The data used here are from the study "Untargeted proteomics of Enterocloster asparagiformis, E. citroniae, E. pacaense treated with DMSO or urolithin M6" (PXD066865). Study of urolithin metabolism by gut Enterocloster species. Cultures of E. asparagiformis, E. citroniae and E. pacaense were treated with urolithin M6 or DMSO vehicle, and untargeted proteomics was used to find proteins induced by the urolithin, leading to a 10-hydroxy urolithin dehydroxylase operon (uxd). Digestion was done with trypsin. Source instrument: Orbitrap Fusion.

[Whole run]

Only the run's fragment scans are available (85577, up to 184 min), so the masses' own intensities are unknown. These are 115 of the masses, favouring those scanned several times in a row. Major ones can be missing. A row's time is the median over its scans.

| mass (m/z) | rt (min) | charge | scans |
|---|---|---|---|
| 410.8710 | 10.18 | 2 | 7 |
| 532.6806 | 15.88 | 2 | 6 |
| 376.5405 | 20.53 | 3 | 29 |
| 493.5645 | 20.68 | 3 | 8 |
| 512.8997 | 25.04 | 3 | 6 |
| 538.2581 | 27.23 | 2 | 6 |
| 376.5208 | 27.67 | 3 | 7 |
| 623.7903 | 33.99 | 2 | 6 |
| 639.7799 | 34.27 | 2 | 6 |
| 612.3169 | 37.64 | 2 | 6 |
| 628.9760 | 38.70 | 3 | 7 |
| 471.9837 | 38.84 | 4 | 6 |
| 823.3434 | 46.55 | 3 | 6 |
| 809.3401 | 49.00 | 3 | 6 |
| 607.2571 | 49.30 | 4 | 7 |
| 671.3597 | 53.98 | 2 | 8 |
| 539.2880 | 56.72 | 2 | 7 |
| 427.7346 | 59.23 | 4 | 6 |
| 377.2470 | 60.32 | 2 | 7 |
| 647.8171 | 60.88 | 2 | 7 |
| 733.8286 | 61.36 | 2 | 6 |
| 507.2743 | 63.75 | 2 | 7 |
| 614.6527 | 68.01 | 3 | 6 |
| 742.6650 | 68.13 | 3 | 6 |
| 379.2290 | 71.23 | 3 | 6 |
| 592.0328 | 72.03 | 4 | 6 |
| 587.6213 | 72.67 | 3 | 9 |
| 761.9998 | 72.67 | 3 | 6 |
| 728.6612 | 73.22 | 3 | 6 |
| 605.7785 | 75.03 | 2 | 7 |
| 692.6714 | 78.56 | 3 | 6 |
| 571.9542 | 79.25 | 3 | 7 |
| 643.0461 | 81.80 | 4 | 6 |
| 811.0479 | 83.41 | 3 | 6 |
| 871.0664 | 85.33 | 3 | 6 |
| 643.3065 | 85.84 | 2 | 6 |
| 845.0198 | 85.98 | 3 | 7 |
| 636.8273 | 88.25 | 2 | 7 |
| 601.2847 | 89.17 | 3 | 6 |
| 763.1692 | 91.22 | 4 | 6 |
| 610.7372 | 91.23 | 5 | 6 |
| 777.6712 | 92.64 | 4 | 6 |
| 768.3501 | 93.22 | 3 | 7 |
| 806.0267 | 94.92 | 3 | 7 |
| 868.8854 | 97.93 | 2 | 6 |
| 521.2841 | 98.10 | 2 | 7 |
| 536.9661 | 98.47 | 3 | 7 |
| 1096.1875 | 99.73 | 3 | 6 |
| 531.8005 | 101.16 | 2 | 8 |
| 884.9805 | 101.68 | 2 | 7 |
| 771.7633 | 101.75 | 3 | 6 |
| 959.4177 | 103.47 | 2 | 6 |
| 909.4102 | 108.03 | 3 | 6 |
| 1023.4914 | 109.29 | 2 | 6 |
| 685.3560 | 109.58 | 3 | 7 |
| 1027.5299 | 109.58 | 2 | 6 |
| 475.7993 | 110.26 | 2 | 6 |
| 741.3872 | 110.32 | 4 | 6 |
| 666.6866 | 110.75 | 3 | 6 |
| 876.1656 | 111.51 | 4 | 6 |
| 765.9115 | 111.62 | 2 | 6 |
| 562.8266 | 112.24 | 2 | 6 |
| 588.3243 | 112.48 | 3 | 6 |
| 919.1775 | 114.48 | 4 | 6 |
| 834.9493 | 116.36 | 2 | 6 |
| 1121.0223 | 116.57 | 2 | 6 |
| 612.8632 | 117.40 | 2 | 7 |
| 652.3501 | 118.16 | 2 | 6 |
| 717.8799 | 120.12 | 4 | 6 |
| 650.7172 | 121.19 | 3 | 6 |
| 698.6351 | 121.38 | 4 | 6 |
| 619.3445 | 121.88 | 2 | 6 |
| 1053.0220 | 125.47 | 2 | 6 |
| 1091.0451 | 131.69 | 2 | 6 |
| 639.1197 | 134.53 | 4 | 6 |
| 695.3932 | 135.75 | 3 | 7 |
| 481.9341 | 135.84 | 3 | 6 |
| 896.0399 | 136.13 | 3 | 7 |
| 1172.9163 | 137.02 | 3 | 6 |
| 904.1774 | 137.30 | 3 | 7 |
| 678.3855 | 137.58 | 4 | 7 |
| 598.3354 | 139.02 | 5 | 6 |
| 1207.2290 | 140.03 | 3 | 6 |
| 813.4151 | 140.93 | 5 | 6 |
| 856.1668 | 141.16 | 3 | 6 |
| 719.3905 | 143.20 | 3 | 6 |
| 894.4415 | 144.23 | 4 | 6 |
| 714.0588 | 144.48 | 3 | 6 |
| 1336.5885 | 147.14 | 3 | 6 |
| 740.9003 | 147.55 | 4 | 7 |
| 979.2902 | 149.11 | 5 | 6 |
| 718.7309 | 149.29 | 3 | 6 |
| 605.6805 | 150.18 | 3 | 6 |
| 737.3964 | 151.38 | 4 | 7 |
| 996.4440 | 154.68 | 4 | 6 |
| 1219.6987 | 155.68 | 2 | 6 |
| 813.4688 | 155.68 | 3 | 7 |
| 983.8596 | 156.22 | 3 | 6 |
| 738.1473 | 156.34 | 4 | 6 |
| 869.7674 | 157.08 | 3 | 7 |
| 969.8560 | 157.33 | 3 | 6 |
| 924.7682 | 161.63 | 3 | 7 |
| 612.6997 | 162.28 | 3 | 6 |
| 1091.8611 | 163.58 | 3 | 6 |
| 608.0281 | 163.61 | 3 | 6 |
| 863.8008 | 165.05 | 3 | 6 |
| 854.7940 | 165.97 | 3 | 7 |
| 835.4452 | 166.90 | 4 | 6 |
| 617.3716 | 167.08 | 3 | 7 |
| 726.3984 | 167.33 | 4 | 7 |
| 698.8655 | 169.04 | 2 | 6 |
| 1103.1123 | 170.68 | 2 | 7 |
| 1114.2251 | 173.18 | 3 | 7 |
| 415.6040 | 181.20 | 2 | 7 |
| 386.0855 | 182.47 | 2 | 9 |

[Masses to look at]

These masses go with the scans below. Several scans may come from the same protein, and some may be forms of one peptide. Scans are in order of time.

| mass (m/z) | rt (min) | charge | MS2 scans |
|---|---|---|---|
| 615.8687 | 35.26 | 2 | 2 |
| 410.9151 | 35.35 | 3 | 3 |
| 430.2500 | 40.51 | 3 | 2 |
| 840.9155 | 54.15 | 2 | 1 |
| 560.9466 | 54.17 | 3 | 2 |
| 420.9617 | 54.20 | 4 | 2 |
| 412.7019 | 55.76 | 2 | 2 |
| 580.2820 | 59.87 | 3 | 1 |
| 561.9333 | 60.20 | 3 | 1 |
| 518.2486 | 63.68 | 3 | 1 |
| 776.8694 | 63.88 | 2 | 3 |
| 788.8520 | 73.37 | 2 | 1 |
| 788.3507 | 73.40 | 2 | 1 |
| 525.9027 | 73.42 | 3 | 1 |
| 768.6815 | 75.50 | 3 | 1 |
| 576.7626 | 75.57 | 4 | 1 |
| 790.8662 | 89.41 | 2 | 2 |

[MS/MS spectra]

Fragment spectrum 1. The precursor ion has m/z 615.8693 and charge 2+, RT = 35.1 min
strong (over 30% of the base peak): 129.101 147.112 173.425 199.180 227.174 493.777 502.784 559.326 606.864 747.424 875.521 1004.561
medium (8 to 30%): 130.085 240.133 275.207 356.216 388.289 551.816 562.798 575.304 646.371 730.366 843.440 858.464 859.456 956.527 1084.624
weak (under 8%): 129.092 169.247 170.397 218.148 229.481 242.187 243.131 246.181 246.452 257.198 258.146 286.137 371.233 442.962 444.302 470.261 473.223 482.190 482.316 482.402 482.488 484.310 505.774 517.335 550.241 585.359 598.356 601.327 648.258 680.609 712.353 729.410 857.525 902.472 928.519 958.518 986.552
Best candidate: LIEKTEELKK - 99%
Protein: Aldehyde-alcohol dehydrogenase (adhE, A0ABV1D561, Enterocloster hominis)
Ion assignments: 199.180 (a2), 1004.561 (y8), 129.101 (y1-H2O), 747.424 (y6), 227.174 (b2), 502.784 (y8^2), 875.521 (y7), 147.112 (y1), 606.864 (precursor-H2O^2), 493.777 (y8-H2O^2), 559.326 (y9^2), 956.527 (b8), 240.133 (int(EK-H2O)), 130.085 (y1-NH3), 1084.624 (b9), 275.207 (y2), 843.440 (b7), 388.289 (y3), 356.216 (b3), 646.371 (y5), 258.146 (int(EK)), 585.359 (b5), 517.335 (y4), 986.552 (y8-H2O), 729.410 (y6-H2O), 484.310 (b4), 473.223 (int(TEEL)), 242.187 (int(LK)), 470.261 (b8-NH3^2), 243.131 (int(IE)), 257.198 (y2-H2O)

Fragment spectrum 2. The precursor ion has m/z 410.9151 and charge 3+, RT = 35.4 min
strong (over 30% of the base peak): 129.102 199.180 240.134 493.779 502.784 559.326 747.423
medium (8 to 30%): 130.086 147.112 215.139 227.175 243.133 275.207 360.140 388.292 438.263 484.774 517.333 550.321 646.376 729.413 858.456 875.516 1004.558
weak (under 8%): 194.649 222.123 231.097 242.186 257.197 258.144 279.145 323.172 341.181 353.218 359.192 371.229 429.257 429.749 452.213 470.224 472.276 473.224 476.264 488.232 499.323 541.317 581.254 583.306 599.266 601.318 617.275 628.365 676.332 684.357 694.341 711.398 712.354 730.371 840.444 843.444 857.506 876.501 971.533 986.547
Same neutral mass as scan 1, at another charge and at about the same time. The peaks in common include scan 1's y3, y4, y5, y6, y7, y8, y8^2 and y9^2.
Best candidate: LIEKTEELKK - 99%
Protein: Aldehyde-alcohol dehydrogenase (adhE, A0ABV1D561, Enterocloster hominis)
Ion assignments: 493.779 (y8-H2O^2), 129.102 (y1-H2O), 199.180 (a2), 559.326 (y9^2), 747.423 (y6), 502.784 (y8^2), 240.134 (int(EK-H2O)), 438.263 (y7^2), 147.112 (y1), 875.516 (y7), 130.086 (y1-NH3), 215.139 (int(IE-CO)), 729.413 (y6-H2O), 646.376 (y5), 275.207 (y2), 517.333 (y4), 388.292 (y3), 360.140 (int(TEE)), 227.175 (b2), 1004.558 (y8), 243.133 (int(IE)), 550.321 (y9-H2O^2), 242.186 (int(LK)), 429.257 (y7-H2O^2), 429.749 (y7-NH3^2), 473.224 (int(TEEL)), 843.444 (b7), 258.144 (int(EK)), 231.097 (int(TE)), 341.181 (int(EKT-H2O)), 628.365 (y5-H2O), 371.229 (int(IEK)), 499.323 (y4-H2O), 257.197 (y2-H2O), 857.506 (y7-H2O), 986.547 (y8-H2O), 488.232 (int(EKTE)), 359.192 (int(EKT)), 472.276 (int(IEKT)), 353.218 (int(IEK-H2O)), 194.649 (y3^2)

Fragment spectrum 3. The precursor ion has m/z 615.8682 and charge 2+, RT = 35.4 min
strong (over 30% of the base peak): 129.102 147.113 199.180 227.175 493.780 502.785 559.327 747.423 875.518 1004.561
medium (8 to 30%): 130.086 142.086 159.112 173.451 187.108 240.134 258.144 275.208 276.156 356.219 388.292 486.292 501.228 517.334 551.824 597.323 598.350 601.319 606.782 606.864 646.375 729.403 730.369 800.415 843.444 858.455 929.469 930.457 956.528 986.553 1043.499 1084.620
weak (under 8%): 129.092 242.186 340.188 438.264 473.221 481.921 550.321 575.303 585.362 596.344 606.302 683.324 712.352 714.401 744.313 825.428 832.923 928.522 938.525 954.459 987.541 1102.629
Same neutral mass as scan 2, at another charge and at about the same time. Recurring here: scan 2's y4, y5, y6, y7, y7^2, y8, y8^2 and y9^2.
Best candidate: LIEKTEELKK - 99%
Protein: Aldehyde-alcohol dehydrogenase (adhE, A0ABV1D561, Enterocloster hominis)
Ion assignments: 199.180 (a2), 1004.561 (y8), 129.102 (y1-H2O), 747.423 (y6), 502.785 (y8^2), 559.327 (y9^2), 147.113 (y1), 227.175 (b2), 875.518 (y7), 493.780 (y8-H2O^2), 956.528 (b8), 606.864 (precursor-H2O^2), 843.444 (b7), 240.134 (int(EK-H2O)), 275.208 (y2), 1084.620 (b9), 130.086 (y1-NH3), 388.292 (y3), 986.553 (y8-H2O), 258.144 (int(EK)), 356.219 (b3), 646.375 (y5), 517.334 (y4), 438.264 (y7^2), 242.186 (int(LK)), 585.362 (b5), 473.221 (int(TEEL)), 714.401 (b6), 987.541 (y8-NH3), 938.525 (b8-H2O), 550.321 (y9-H2O^2), 825.428 (b7-H2O)

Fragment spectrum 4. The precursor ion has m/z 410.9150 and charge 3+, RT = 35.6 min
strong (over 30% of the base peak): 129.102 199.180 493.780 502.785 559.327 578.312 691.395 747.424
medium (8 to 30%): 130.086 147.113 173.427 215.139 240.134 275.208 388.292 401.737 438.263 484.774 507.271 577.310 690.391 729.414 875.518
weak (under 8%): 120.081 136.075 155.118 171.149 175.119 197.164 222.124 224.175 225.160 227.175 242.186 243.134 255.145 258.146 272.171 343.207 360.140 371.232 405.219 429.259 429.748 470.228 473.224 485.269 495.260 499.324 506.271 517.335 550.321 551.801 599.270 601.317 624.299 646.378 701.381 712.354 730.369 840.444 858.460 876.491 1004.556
Same precursor as scan 2 and at about the same time. The peaks in common include scan 2's y4, y5, y6, y7, y7^2, y8, y8^2 and y9^2.
Best candidate: LIEKTEELKK - 99%
Protein: Aldehyde-alcohol dehydrogenase (adhE, A0ABV1D561, Enterocloster hominis)
Ion assignments: 129.102 (y1-H2O), 493.780 (y8-H2O^2), 199.180 (a2), 559.327 (y9^2), 747.424 (y6), 502.785 (y8^2), 147.113 (y1), 240.134 (int(EK-H2O)), 438.263 (y7^2), 130.086 (y1-NH3), 875.518 (y7), 215.139 (int(IE-CO)), 729.414 (y6-H2O), 275.208 (y2), 388.292 (y3), 646.378 (y5), 227.175 (b2), 242.186 (int(LK)), 517.335 (y4), 360.140 (int(TEE)), 243.134 (int(IE)), 550.321 (y9-H2O^2), 473.224 (int(TEEL)), 1004.556 (y8), 258.146 (int(EK)), 429.748 (y7-NH3^2), 429.259 (y7-H2O^2), 499.324 (y4-H2O), 371.232 (int(IEK))

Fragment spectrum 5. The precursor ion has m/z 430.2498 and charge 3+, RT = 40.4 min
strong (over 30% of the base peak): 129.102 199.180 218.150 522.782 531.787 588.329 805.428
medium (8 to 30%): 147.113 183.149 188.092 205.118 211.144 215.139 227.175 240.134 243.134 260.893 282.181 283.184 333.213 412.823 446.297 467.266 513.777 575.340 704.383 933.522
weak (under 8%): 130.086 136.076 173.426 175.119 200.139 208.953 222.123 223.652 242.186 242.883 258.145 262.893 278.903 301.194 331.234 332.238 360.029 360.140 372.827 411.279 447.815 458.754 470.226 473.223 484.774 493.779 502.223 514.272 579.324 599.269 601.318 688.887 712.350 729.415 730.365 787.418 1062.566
Compared with scan 1, the neutral mass is about 58.00 Da heavier. Shared peaks include that scan's b2 and y1. Shifted by that mass: that scan's y2 to 333.213, y3 to 446.297, y4 to 575.340, y5 to 704.383, y6 to 805.428.
Best candidate: LIEKTEELK[Carboxymethyl]K - 75%
Protein: Aldehyde-alcohol dehydrogenase (adhE, A0ABV1D561, Enterocloster hominis), if the peptide is right
Ion assignments: 522.782 (y8-H2O^2), 129.102 (y1-H2O), 199.180 (a2), 588.329 (y9^2), 531.787 (y8^2), 805.428 (y6), 467.266 (y7^2), 240.134 (int(EK-H2O)), 933.522 (y7), 147.113 (y1), 333.213 (y2), 704.383 (y5), 215.139 (y3-NH3^2), 446.297 (y3), 227.175 (b2), 243.134 (int(IE)), 575.340 (y4), 130.086 (y1-NH3), 360.140 (int(TEE)), 787.418 (y6-H2O), 458.754 (y7-NH3^2), 258.145 (int(EK)), 579.324 (y9-H2O^2), 223.652 (y3^2), 473.223 (int(TEEL)), 1062.566 (y8)

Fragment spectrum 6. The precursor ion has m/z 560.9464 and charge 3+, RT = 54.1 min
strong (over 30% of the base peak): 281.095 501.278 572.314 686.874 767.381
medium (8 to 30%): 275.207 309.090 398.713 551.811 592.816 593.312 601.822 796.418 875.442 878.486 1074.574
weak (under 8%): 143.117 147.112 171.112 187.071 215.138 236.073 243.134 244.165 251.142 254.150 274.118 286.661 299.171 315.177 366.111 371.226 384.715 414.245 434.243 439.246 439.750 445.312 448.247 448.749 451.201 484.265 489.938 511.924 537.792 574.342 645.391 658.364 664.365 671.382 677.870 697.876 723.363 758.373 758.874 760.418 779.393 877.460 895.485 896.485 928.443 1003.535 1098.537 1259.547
Best candidate: FC[+58.0055]GIQAKDDAEAVKK - 90%
Protein: Aldehyde-alcohol dehydrogenase (adhE, A0ABV1D561, Enterocloster hominis)
Ion assignments: 686.874 (y13^2), 767.381 (y14^2), 281.095 (a2), 309.090 (b2), 593.312 (y11-NH3^2), 875.442 (y8), 592.816 (y11-H2O^2), 601.822 (y11^2), 275.207 (y2), 1074.574 (y10), 366.111 (b3), 147.112 (y1), 1003.535 (y9), 299.171 (int(GIQ)), 677.870 (y13-H2O^2), 537.792 (y10^2), 658.364 (y12^2), 445.312 (y4), 758.874 (y14-NH3^2), 760.418 (y7), 758.373 (y14-H2O^2), 143.117 (int(GI-CO)), 645.391 (y6), 439.246 (y12^3), 171.112 (int(GI)), 511.924 (y14^3), 187.071 (int(DA))

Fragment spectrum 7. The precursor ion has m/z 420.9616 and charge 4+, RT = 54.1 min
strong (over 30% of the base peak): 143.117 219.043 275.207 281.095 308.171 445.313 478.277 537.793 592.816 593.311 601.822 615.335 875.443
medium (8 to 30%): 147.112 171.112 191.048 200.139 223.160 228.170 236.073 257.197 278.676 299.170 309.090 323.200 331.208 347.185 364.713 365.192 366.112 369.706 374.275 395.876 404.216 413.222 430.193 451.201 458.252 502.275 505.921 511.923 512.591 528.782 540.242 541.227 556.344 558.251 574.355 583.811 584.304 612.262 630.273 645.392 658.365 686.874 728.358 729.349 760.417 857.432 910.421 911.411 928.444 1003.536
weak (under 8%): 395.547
The same neutral mass as scan 6, at another charge and at about the same time. The peaks in common include that scan's y7, y8, y9, y10^2, y11^2, y12^2, y13^2 and y14^3.
Best candidate: FC[+58.0055]GIQAKDDAEAVKK - 90%
Protein: Aldehyde-alcohol dehydrogenase (adhE, A0ABV1D561, Enterocloster hominis)
Ion assignments: 593.311 (y11-NH3^2), 281.095 (a2), 592.816 (y11-H2O^2), 143.117 (int(GI-CO)), 445.313 (y4), 601.822 (y11^2), 275.207 (y2), 537.793 (y10^2), 875.443 (y8), 219.043 (int(C[+58.0055]G)), 574.355 (y5), 200.139 (int(AK)), 147.112 (y1), 374.275 (y3), 686.874 (y13^2), 309.090 (b2), 502.275 (y9^2), 645.392 (y6), 658.365 (y12^2), 278.676 (y5-H2O^2), 511.923 (y14^3), 760.417 (y7), 223.160 (y4^2), 171.112 (int(GI)), 430.193 (int(AKDD)), 458.252 (y13^3), 528.782 (y10-H2O^2), 257.197 (y2-H2O), 228.170 (int(VK)), 299.170 (int(GIQ)), 1003.536 (y9), 366.112 (b3), 191.048 (int(C[+58.0055]G-CO)), 857.432 (y8-H2O), 323.200 (y6^2), 556.344 (y5-H2O)
Another precursor seems to contribute: NLHFGVR (2+), giving 331.208 (y3), 365.192 (b3), 478.277 (y4), 615.335 (y5)

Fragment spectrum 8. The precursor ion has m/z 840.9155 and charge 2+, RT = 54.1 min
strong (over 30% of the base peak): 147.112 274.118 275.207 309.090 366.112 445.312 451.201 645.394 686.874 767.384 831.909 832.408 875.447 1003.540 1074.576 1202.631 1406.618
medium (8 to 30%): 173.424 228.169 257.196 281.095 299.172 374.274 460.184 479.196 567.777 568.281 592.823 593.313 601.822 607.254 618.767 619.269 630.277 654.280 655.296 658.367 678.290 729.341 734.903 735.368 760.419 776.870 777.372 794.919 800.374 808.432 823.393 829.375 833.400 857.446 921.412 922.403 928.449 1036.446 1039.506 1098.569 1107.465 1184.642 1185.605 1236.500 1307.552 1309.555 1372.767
Same neutral mass as scan 7, in a different charge state and at about the same time. Recurring here: that scan's y4, y6, y7, y8, y9, y11^2, y12^2 and y13^2.
Best candidate: FC[+58.0055]GIQAKDDAEAVKK - 90%
Protein: Aldehyde-alcohol dehydrogenase (adhE, A0ABV1D561, Enterocloster hominis)
Ion assignments: 275.207 (y2), 1074.576 (y10), 1406.618 (b13), 366.112 (b3), 686.874 (y13^2), 1003.540 (y9), 832.408 (precursor-NH3^2), 451.201 (a4), 875.447 (y8), 1202.631 (y11), 831.909 (precursor-H2O^2), 147.112 (y1), 309.090 (b2), 445.312 (y4), 645.394 (y6), 767.384 (y14^2), 1185.605 (y11-NH3), 281.095 (a2), 1307.552 (b12), 1036.446 (b9), 374.274 (y3), 760.419 (y7), 601.822 (y11^2), 257.196 (y2-H2O), 479.196 (b4), 607.254 (b5), 921.412 (b8), 654.280 (b12^2), 678.290 (b6), 658.367 (y12^2), 619.269 (b11^2+i), 593.313 (y11-NH3^2), 592.823 (y11-H2O^2), 618.767 (b11^2), 299.172 (int(GIQ)), 460.184 (int(C[+58.0055]GIQ)), 1107.465 (b10), 228.169 (int(VK))

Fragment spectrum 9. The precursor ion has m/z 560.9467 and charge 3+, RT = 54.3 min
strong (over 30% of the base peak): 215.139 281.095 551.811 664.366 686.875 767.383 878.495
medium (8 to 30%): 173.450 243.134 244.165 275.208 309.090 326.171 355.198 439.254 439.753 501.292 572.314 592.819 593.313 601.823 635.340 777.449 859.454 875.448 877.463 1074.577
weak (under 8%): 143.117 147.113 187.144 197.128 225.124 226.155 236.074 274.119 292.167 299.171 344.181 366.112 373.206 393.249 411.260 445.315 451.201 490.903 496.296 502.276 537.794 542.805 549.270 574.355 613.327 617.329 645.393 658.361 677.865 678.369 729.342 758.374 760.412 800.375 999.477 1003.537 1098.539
Same precursor as scan 6 and at about the same time. Shared peaks include scan 6's y8, y9, y10, y10^2, y11^2, y12^2, y13^2 and y14^2.
Best candidate: FC[+58.0055]GIQAKDDAEAVKK - 90%
Protein: Aldehyde-alcohol dehydrogenase (adhE, A0ABV1D561, Enterocloster hominis)
Ion assignments: 686.875 (y13^2), 767.383 (y14^2), 281.095 (a2), 309.090 (b2), 593.313 (y11-NH3^2), 601.823 (y11^2), 592.819 (y11-H2O^2), 875.448 (y8), 1074.577 (y10), 275.208 (y2), 147.113 (y1), 1003.537 (y9), 366.112 (b3), 758.374 (y14-H2O^2), 537.794 (y10^2), 658.361 (y12^2), 678.369 (y13-NH3^2), 645.393 (y6), 445.315 (y4), 677.865 (y13-H2O^2), 299.171 (int(GIQ)), 502.276 (y9^2), 574.355 (y5), 760.412 (y7)

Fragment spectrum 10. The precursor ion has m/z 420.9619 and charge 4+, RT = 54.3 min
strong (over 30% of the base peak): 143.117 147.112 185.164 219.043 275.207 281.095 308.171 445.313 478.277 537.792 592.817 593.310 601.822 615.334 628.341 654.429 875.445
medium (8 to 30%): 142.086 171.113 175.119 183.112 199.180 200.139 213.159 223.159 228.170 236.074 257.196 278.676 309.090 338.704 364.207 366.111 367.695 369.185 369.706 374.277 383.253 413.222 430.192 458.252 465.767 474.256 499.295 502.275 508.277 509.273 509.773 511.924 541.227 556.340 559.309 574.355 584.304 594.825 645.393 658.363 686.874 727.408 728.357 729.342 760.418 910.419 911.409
The same neutral mass as scan 9, in a different charge state and at about the same time. Shared peaks include scan 9's y6, y7, y8, y9^2, y10^2, y11^2, y12^2 and y13^2.
Best candidate: FC[+58.0055]GIQAKDDAEAVKK - 90%
Protein: Aldehyde-alcohol dehydrogenase (adhE, A0ABV1D561, Enterocloster hominis)
Ion assignments: 593.310 (y11-NH3^2), 281.095 (a2), 592.817 (y11-H2O^2), 143.117 (int(GI-CO)), 445.313 (y4), 537.792 (y10^2), 275.207 (y2), 147.112 (y1), 601.822 (y11^2), 875.445 (y8), 219.043 (int(C[+58.0055]G)), 574.355 (y5), 309.090 (b2), 200.139 (int(AK)), 760.418 (y7), 374.277 (y3), 502.275 (y9^2), 686.874 (y13^2), 171.113 (int(GI)), 458.252 (y13^3), 278.676 (y5-H2O^2), 645.393 (y6), 430.192 (int(AKDD)), 658.363 (y12^2), 511.924 (y14^3), 228.170 (int(VK)), 366.111 (b3), 556.340 (y5-H2O), 223.159 (y4^2), 257.196 (y2-H2O)

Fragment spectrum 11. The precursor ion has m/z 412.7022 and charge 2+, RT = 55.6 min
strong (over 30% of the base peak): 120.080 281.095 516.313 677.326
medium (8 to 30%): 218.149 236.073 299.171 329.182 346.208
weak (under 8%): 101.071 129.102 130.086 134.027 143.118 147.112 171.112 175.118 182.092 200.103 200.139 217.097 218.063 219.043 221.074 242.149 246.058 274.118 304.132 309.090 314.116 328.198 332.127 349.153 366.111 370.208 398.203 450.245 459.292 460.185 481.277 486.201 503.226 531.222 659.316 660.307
Against scan 8, this peptide measures about 856.43 Da lighter. Recurring here: scan 8's b2, b3 and y1. Shifted by that mass: scan 8's y10 to 218.149 (y2 here), y11 to 346.208 (y3 here).
Best candidate: FC[+58.0055]GIQAK - 90%
Protein: Aldehyde-alcohol dehydrogenase (adhE, A0ABV1D561, Enterocloster hominis)
Ion assignments: 120.080 (imm(F)), 281.095 (a2), 516.313 (y5), 677.326 (y6), 299.171 (int(GIQ)), 218.149 (y2), 329.182 (y3-NH3), 346.208 (y3), 328.198 (y3-H2O), 309.090 (b2), 129.102 (y1-H2O), 101.071 (imm(Q)), 219.043 (int(C[+58.0055]G)), 370.208 (int(GIQA)), 332.127 (int(C[+58.0055]GI)), 147.112 (y1), 130.086 (y1-NH3), 460.185 (int(C[+58.0055]GIQ)), 143.118 (int(GI-CO)), 171.112 (int(GI)), 459.292 (y4), 200.103 (int(QA)), 366.111 (b3), 242.149 (int(IQ)), 660.307 (y6-NH3), 200.139 (y2-H2O)

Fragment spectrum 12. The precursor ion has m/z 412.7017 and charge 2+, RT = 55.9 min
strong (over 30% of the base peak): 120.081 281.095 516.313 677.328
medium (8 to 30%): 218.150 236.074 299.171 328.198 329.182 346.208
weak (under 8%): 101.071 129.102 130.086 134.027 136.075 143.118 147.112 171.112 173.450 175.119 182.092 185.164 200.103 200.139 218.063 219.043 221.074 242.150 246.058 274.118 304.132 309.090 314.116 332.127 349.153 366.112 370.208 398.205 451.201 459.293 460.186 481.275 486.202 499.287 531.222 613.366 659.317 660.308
Same precursor as scan 11 and at about the same time. Recurring here: scan 11's b2, b3, y1, y2, y3, y4, y5 and y6.
Best candidate: FC[+58.0055]GIQAK - 90%
Protein: Aldehyde-alcohol dehydrogenase (adhE, A0ABV1D561, Enterocloster hominis)
Ion assignments: 120.081 (imm(F)), 281.095 (a2), 516.313 (y5), 677.328 (y6), 299.171 (int(GIQ)), 329.182 (y3-NH3), 218.150 (y2), 346.208 (y3), 328.198 (y3-H2O), 309.090 (b2), 129.102 (y1-H2O), 370.208 (int(GIQA)), 147.112 (y1), 219.043 (int(C[+58.0055]G)), 101.071 (imm(Q)), 332.127 (int(C[+58.0055]GI)), 143.118 (int(GI-CO)), 460.186 (int(C[+58.0055]GIQ)), 459.293 (y4), 171.112 (int(GI)), 130.086 (y1-NH3), 200.103 (int(QA)), 366.112 (b3), 200.139 (y2-H2O), 242.150 (int(IQ)), 499.287 (y5-NH3)

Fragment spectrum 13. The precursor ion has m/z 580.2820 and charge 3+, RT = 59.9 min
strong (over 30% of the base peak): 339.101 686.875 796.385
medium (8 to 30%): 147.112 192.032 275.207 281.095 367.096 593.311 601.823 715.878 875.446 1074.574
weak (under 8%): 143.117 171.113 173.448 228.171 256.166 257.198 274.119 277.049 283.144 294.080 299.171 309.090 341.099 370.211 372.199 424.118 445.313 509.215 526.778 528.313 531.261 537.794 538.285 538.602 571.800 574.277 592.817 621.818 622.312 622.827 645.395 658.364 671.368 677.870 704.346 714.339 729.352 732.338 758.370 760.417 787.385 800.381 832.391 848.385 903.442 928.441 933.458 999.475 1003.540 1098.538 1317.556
Best candidate: none found

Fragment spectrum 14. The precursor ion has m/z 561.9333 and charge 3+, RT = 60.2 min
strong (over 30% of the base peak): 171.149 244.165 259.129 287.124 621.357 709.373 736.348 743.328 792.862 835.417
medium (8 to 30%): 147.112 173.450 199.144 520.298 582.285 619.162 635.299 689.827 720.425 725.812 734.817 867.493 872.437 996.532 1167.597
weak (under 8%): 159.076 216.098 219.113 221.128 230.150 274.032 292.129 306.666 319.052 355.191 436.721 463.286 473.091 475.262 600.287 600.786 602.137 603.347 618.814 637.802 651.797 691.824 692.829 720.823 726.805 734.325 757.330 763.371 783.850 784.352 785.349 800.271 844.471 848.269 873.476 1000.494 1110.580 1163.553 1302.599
Best candidate: GTFSQYQYPHTQAR - 90%
Protein: Aldehyde-alcohol dehydrogenase (adhE, A0ABV1D561, Enterocloster hominis)
Ion assignments: 709.373 (y6), 582.285 (y9^2), 872.437 (y7), 689.827 (y11^2), 637.802 (y10-NH3^2), 1000.494 (y8), 436.721 (y7^2), 355.191 (y6^2), 763.371 (y12^2), 475.262 (y4), 1163.553 (y9), 306.666 (y5^2), 159.076 (b2)

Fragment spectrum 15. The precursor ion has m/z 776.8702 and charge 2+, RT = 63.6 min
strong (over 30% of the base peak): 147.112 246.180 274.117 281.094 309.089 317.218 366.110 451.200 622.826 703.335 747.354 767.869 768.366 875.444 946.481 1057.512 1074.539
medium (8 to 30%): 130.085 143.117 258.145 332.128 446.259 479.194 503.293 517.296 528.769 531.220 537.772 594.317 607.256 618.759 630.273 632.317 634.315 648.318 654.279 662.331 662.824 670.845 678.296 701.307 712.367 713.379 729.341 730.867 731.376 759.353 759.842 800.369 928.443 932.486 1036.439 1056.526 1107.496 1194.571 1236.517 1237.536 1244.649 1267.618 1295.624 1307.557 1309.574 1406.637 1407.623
Compared with scan 8, the neutral mass is about 128.09 Da lighter. Shared peaks include that scan's b5, b6, b9, b11^2, b12, b12^2, b13 and y1. Shifted by that mass: scan 8's y3 to 246.180 (y2 here), y4 to 317.218 (y3 here), y6 to 517.296 (y5 here), y7 to 632.317 (y6 here), y8 to 747.354 (y7 here).
Best candidate: FC[+58.0055]GIQAKDDAEAVK - 90%
Protein: Aldehyde-alcohol dehydrogenase (adhE, A0ABV1D561, Enterocloster hominis)
Ion assignments: 366.110 (b3), 946.481 (y9), 622.826 (y12^2), 1074.539 (y10), 147.112 (y1), 875.444 (y8), 451.200 (a4), 1057.512 (y10-NH3), 703.335 (y13^2), 309.089 (b2), 281.094 (a2), 747.354 (y7), 768.366 (precursor-H2O^2+i), 246.180 (y2), 317.218 (y3), 767.869 (precursor-H2O^2), 517.296 (y5), 130.085 (y1-NH3), 654.279 (b12^2), 1307.557 (b12), 1036.439 (b9), 1406.637 (b13), 479.194 (b4), 632.317 (y6), 1244.649 (y12), 537.772 (y10^2), 528.769 (y10-H2O^2), 678.296 (b6), 607.256 (b5), 618.759 (b11^2), 1056.526 (y10-H2O), 729.341 (y7-H2O), 1236.517 (b11), 446.259 (y4), 332.128 (int(C[+58.0055]GI)), 594.317 (y11^2)

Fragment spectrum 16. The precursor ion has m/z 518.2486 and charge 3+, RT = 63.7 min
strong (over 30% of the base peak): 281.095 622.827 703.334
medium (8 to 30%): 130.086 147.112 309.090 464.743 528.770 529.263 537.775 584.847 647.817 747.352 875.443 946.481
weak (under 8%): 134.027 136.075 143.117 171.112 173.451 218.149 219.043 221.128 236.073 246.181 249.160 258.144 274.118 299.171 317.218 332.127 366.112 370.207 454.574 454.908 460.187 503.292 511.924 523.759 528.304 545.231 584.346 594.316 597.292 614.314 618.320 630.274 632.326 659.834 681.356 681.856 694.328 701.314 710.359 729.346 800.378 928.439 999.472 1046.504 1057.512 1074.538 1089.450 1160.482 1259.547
Same neutral mass as scan 15, in a different charge state and at about the same time. Recurring here: scan 15's y7, y8, y9, y10, y10^2, y11^2, y12^2 and y13^2.
Best candidate: FC[+58.0055]GIQAKDDAEAVK - 90%
Protein: Aldehyde-alcohol dehydrogenase (adhE, A0ABV1D561, Enterocloster hominis)
Ion assignments: 703.334 (y13^2), 622.827 (y12^2), 281.095 (a2), 946.481 (y9), 529.263 (y10-NH3^2), 747.352 (y7), 464.743 (y9-H2O^2), 528.770 (y10-H2O^2), 537.775 (y10^2), 147.112 (y1), 309.090 (b2), 875.443 (y8), 130.086 (y1-NH3), 317.218 (y3), 299.171 (int(GIQ)), 143.117 (int(GI-CO)), 246.181 (y2), 594.316 (y11^2), 1074.538 (y10), 1057.512 (y10-NH3), 219.043 (int(C[+58.0055]G)), 694.328 (y13-H2O^2), 632.326 (y6), 729.346 (y7-H2O), 171.112 (int(GI)), 366.112 (b3), 614.314 (y6-H2O), 332.127 (int(C[+58.0055]GI)), 460.187 (int(C[+58.0055]GIQ)), 545.231 (b10-H2O^2), 370.207 (int(GIQA))

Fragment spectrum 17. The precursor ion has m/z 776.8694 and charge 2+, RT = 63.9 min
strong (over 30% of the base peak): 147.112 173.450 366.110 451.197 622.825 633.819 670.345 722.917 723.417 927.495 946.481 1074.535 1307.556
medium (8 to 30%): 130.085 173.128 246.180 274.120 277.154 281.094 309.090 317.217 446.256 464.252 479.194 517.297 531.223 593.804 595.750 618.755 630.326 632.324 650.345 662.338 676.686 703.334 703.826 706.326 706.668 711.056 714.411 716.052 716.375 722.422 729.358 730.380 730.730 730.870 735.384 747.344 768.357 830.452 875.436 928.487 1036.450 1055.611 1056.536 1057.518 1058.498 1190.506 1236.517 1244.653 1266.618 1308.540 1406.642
Same neutral mass as scan 16, in a different charge state and at about the same time. Shared peaks include scan 16's y3, y6, y7, y8, y9, y10, y12^2 and y13^2.
Best candidate: FC[+58.0055]GIQAKDDAEAVK - 90%
Protein: Aldehyde-alcohol dehydrogenase (adhE, A0ABV1D561, Enterocloster hominis)
Ion assignments: 946.481 (y9), 366.110 (b3), 622.825 (y12^2), 451.197 (a4), 147.112 (y1), 1074.535 (y10), 1307.556 (b12), 875.436 (y8), 703.826 (b13^2), 703.334 (y13^2), 1057.518 (y10-NH3), 1056.536 (y10-H2O), 768.357 (precursor-NH3^2), 517.297 (y5), 281.094 (a2), 317.217 (y3), 1236.517 (b11), 632.324 (y6), 130.085 (y1-NH3), 309.090 (b2), 1244.653 (y12), 747.344 (y7), 479.194 (b4), 1406.642 (b13), 246.180 (y2), 1036.450 (b9), 618.755 (b11^2), 446.256 (y4)

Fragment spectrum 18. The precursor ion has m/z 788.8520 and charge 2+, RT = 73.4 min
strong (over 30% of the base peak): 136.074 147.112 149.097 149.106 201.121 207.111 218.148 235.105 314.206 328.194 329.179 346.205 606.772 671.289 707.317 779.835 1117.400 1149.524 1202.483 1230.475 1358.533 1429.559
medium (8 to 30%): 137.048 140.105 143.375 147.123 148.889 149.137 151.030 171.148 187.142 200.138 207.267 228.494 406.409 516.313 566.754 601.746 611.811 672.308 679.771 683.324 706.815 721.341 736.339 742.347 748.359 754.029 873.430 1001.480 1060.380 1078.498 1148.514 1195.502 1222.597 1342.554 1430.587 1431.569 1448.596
Best candidate: YAEC[+58.0055]ARFC[+58.0055]GIQAK picked at isotope +1 - 90%
Protein: Aldehyde-alcohol dehydrogenase (adhE, A0ABV1D561, Enterocloster hominis)
Ion assignments: 1230.475 (b10), 218.148 (y2), 1358.533 (b11), 136.074 (imm(Y)), 147.112 (y1), 1117.400 (b9), 235.105 (b2), 1429.559 (b12), 779.835 (precursor-NH3^2), 207.111 (a2), 329.179 (y3-NH3), 201.121 (y2-NH3), 1202.483 (a10), 346.205 (y3), 328.194 (y3-H2O), 606.772 (y10^2), 707.317 (y12^2+i), 671.289 (y11^2), 706.815 (y12^2), 200.138 (y2-H2O), 1195.502 (y10-NH3), 1060.380 (b8), 679.771 (b11^2), 516.313 (y5)

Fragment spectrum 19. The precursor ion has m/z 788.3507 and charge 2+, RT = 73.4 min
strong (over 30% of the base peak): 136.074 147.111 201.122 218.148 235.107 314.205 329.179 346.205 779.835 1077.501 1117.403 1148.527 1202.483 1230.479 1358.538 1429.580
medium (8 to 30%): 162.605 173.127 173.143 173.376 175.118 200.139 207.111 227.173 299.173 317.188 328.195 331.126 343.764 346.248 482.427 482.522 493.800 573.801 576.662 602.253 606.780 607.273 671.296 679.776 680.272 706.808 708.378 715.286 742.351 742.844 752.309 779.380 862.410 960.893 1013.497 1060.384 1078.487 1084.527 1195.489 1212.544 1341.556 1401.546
Against scan 11, the neutral mass is about 751.30 Da heavier. The peaks in common include that scan's y1, y2 and y3. Shifted by that mass: scan 11's b2 to 1060.384 (b8 here), b3 to 1117.403 (b9 here).
Best candidate: YAEC[+58.0055]ARFC[+58.0055]GIQAK - 90%
Protein: Aldehyde-alcohol dehydrogenase (adhE, A0ABV1D561, Enterocloster hominis)
Ion assignments: 1230.479 (b10), 218.148 (y2), 1358.538 (b11), 779.835 (precursor-NH3^2), 147.111 (y1), 201.122 (y2-NH3), 1429.580 (b12), 235.107 (b2), 136.074 (imm(Y)), 1117.403 (b9), 1202.483 (a10), 346.205 (y3), 329.179 (y3-NH3), 207.111 (a2), 706.808 (y12^2), 328.195 (y3-H2O), 715.286 (b12^2), 752.309 (b6), 200.139 (y2-H2O), 671.296 (y11^2), 1060.384 (b8), 1212.544 (y10), 606.780 (y10^2), 680.272 (b11^2+i), 679.776 (b11^2), 299.173 (int(GIQ))

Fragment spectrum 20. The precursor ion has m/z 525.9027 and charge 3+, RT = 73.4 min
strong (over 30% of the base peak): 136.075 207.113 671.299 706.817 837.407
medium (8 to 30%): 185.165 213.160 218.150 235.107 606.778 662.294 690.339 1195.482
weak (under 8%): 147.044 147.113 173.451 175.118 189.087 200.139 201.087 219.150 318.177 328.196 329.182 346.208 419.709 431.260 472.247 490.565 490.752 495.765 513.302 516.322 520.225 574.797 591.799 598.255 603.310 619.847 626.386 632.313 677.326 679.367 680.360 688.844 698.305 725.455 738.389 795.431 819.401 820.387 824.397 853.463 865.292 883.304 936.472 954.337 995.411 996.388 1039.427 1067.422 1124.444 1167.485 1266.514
The same neutral mass as scan 19, in a different charge state and at about the same time. The peaks in common include that scan's b2, y1, y2, y3, y10^2, y11^2 and y12^2.
Best candidate: YAEC[+58.0055]ARFC[+58.0055]GIQAK - 90%
Protein: Aldehyde-alcohol dehydrogenase (adhE, A0ABV1D561, Enterocloster hominis)
Ion assignments: 671.299 (y11^2), 706.817 (y12^2), 136.075 (imm(Y)), 207.113 (a2), 606.778 (y10^2), 235.107 (b2), 662.294 (y11-H2O^2), 218.150 (y2), 147.113 (y1), 200.139 (y2-H2O), 329.182 (y3-NH3), 346.208 (y3), 328.196 (y3-H2O), 677.326 (y6), 520.225 (precursor-NH3^3), 698.305 (y12-NH3^2), 824.397 (y7), 490.752 (y8^2), 201.087 (int(AE))

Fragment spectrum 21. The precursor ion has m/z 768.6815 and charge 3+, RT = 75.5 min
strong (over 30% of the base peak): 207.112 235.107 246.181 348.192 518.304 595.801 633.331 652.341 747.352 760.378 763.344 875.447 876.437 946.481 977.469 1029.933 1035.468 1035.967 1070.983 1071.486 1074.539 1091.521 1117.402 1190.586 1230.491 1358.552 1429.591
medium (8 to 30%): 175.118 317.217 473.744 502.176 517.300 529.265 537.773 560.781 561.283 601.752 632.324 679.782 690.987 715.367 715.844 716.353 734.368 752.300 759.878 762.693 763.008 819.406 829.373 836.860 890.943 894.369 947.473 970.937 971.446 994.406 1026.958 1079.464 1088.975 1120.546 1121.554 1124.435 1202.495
Compared with scan 19, this peptide measures about 728.34 Da heavier. Shared peaks include scan 19's b2, b6, b9, b10, b11, b11^2 and b12. Shifted by that mass, divided by the ion's charge: that scan's b12^2 to 1079.464 (b19^2 here), y1 to 875.447 (y8 here), y2 to 946.481 (y9 here), y3 to 1074.539 (y10 here), y10^2 to 970.937 (y17^2 here).
Best candidate: YAEC[+58.0055]ARFC[+58.0055]GIQAKDDAEAVK - 90%
Protein: Aldehyde-alcohol dehydrogenase (adhE, A0ABV1D561, Enterocloster hominis)
Ion assignments: 1230.491 (b10), 235.107 (b2), 747.352 (y7), 207.112 (a2), 946.481 (y9), 1035.967 (y18^2+i), 1117.402 (b9), 1029.933 (b18^2), 875.447 (y8), 763.344 (precursor-NH3^3+i), 1071.486 (y19^2+i), 1358.552 (b11), 1074.539 (y10), 1429.591 (b12), 1035.468 (y18^2), 246.181 (y2), 1070.983 (y19^2), 763.008 (precursor-NH3^3), 894.369 (b15^2), 971.446 (y17^2+i), 994.406 (b17^2), 1202.495 (a10), 529.265 (y10-NH3^2), 317.217 (y3), 679.782 (b11^2), 1079.464 (b19^2), 517.300 (y5), 970.937 (y17^2), 632.324 (y6), 836.860 (b14^2), 473.744 (y9^2), 752.300 (b6), 1026.958 (y18-NH3^2), 537.773 (y10^2)

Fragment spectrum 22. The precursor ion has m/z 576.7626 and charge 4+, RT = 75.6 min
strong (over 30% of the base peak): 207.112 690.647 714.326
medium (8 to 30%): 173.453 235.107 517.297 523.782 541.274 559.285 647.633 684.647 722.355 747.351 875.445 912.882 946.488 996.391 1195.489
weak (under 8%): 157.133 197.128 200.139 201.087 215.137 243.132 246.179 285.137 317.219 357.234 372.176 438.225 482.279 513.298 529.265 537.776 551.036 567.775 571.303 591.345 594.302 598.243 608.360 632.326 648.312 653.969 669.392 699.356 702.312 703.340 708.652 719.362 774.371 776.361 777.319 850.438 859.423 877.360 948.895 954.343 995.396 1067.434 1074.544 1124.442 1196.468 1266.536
Same neutral mass as scan 21, at another charge and at about the same time. Recurring here: scan 21's y3, y5, y6, y7, y8, y9, y10 and y10^2.
Best candidate: YAEC[+58.0055]ARFC[+58.0055]GIQAKDDAEAVK - 90%
Protein: Aldehyde-alcohol dehydrogenase (adhE, A0ABV1D561, Enterocloster hominis)
Ion assignments: 690.647 (y18^3), 714.326 (y19^3), 207.112 (a2), 647.633 (y17^3), 235.107 (b2), 747.351 (y7), 946.488 (y9), 875.445 (y8), 517.297 (y5), 529.265 (y10-NH3^2), 537.776 (y10^2), 201.087 (int(AE)), 632.326 (y6), 246.179 (y2), 438.225 (y8^2), 1074.544 (y10), 200.139 (int(AK)), 703.340 (y13^2), 317.219 (y3)

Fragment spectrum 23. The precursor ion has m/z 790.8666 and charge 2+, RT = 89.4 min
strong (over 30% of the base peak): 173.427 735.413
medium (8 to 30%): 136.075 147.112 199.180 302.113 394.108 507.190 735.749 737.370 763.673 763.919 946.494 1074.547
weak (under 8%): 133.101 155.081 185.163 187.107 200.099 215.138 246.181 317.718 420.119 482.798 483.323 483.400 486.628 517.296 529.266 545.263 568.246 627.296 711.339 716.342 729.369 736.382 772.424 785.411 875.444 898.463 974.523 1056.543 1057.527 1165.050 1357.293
Best candidate: [+27.9949]-FC[+58.0055]GIQAKDDAEAVK - 40%
Protein: Aldehyde-alcohol dehydrogenase (adhE, A0ABV1D561, Enterocloster hominis), if the peptide is right
Ion assignments: 394.108 (b3), 946.494 (y9), 1074.547 (y10), 507.190 (b4), 147.112 (y1), 875.444 (y8), 517.296 (y5), 529.266 (y10-NH3^2), 1057.527 (y10-NH3), 568.246 (b10^2), 1056.543 (y10-H2O), 246.181 (y2)

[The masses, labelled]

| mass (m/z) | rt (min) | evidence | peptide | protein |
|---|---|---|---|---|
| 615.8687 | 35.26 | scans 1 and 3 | LIEKTEELKK | adhE |
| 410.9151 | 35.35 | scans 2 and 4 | LIEKTEELKK | adhE |
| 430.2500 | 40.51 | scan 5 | LIEKTEELK[Carboxymethyl]K (uncertain) | adhE, if the peptide is right |
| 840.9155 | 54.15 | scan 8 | FC[+58.0055]GIQAKDDAEAVKK | adhE |
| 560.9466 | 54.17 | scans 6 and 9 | FC[+58.0055]GIQAKDDAEAVKK | adhE |
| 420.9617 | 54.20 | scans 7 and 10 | FC[+58.0055]GIQAKDDAEAVKK | adhE |
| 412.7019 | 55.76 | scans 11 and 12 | FC[+58.0055]GIQAK | adhE |
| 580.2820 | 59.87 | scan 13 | no label | - |
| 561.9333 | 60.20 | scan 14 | GTFSQYQYPHTQAR | adhE |
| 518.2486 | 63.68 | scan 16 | FC[+58.0055]GIQAKDDAEAVK | adhE |
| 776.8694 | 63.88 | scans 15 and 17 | FC[+58.0055]GIQAKDDAEAVK | adhE |
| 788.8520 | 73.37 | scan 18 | YAEC[+58.0055]ARFC[+58.0055]GIQAK picked at isotope +1 | adhE |
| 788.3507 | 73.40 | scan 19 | YAEC[+58.0055]ARFC[+58.0055]GIQAK | adhE |
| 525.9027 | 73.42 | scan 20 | YAEC[+58.0055]ARFC[+58.0055]GIQAK | adhE |
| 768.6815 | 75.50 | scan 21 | YAEC[+58.0055]ARFC[+58.0055]GIQAKDDAEAVK | adhE |
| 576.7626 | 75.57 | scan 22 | YAEC[+58.0055]ARFC[+58.0055]GIQAKDDAEAVK | adhE |
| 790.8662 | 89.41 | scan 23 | [+27.9949]-FC[+58.0055]GIQAKDDAEAVK (only a guess) | adhE, if the peptide is right |

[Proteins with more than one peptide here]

- Scans 1, 2, 3, 4, 6, 7, 8, 9, 10, 11, 12, 14, 15, 16, 17, 18, 19, 20, 21 and 22: 7 peptides of Aldehyde-alcohol dehydrogenase (adhE, A0ABV1D561, Enterocloster hominis). These scans cover residues 768-812 of its 870 residues. Scans 5 and 23 may belong here too.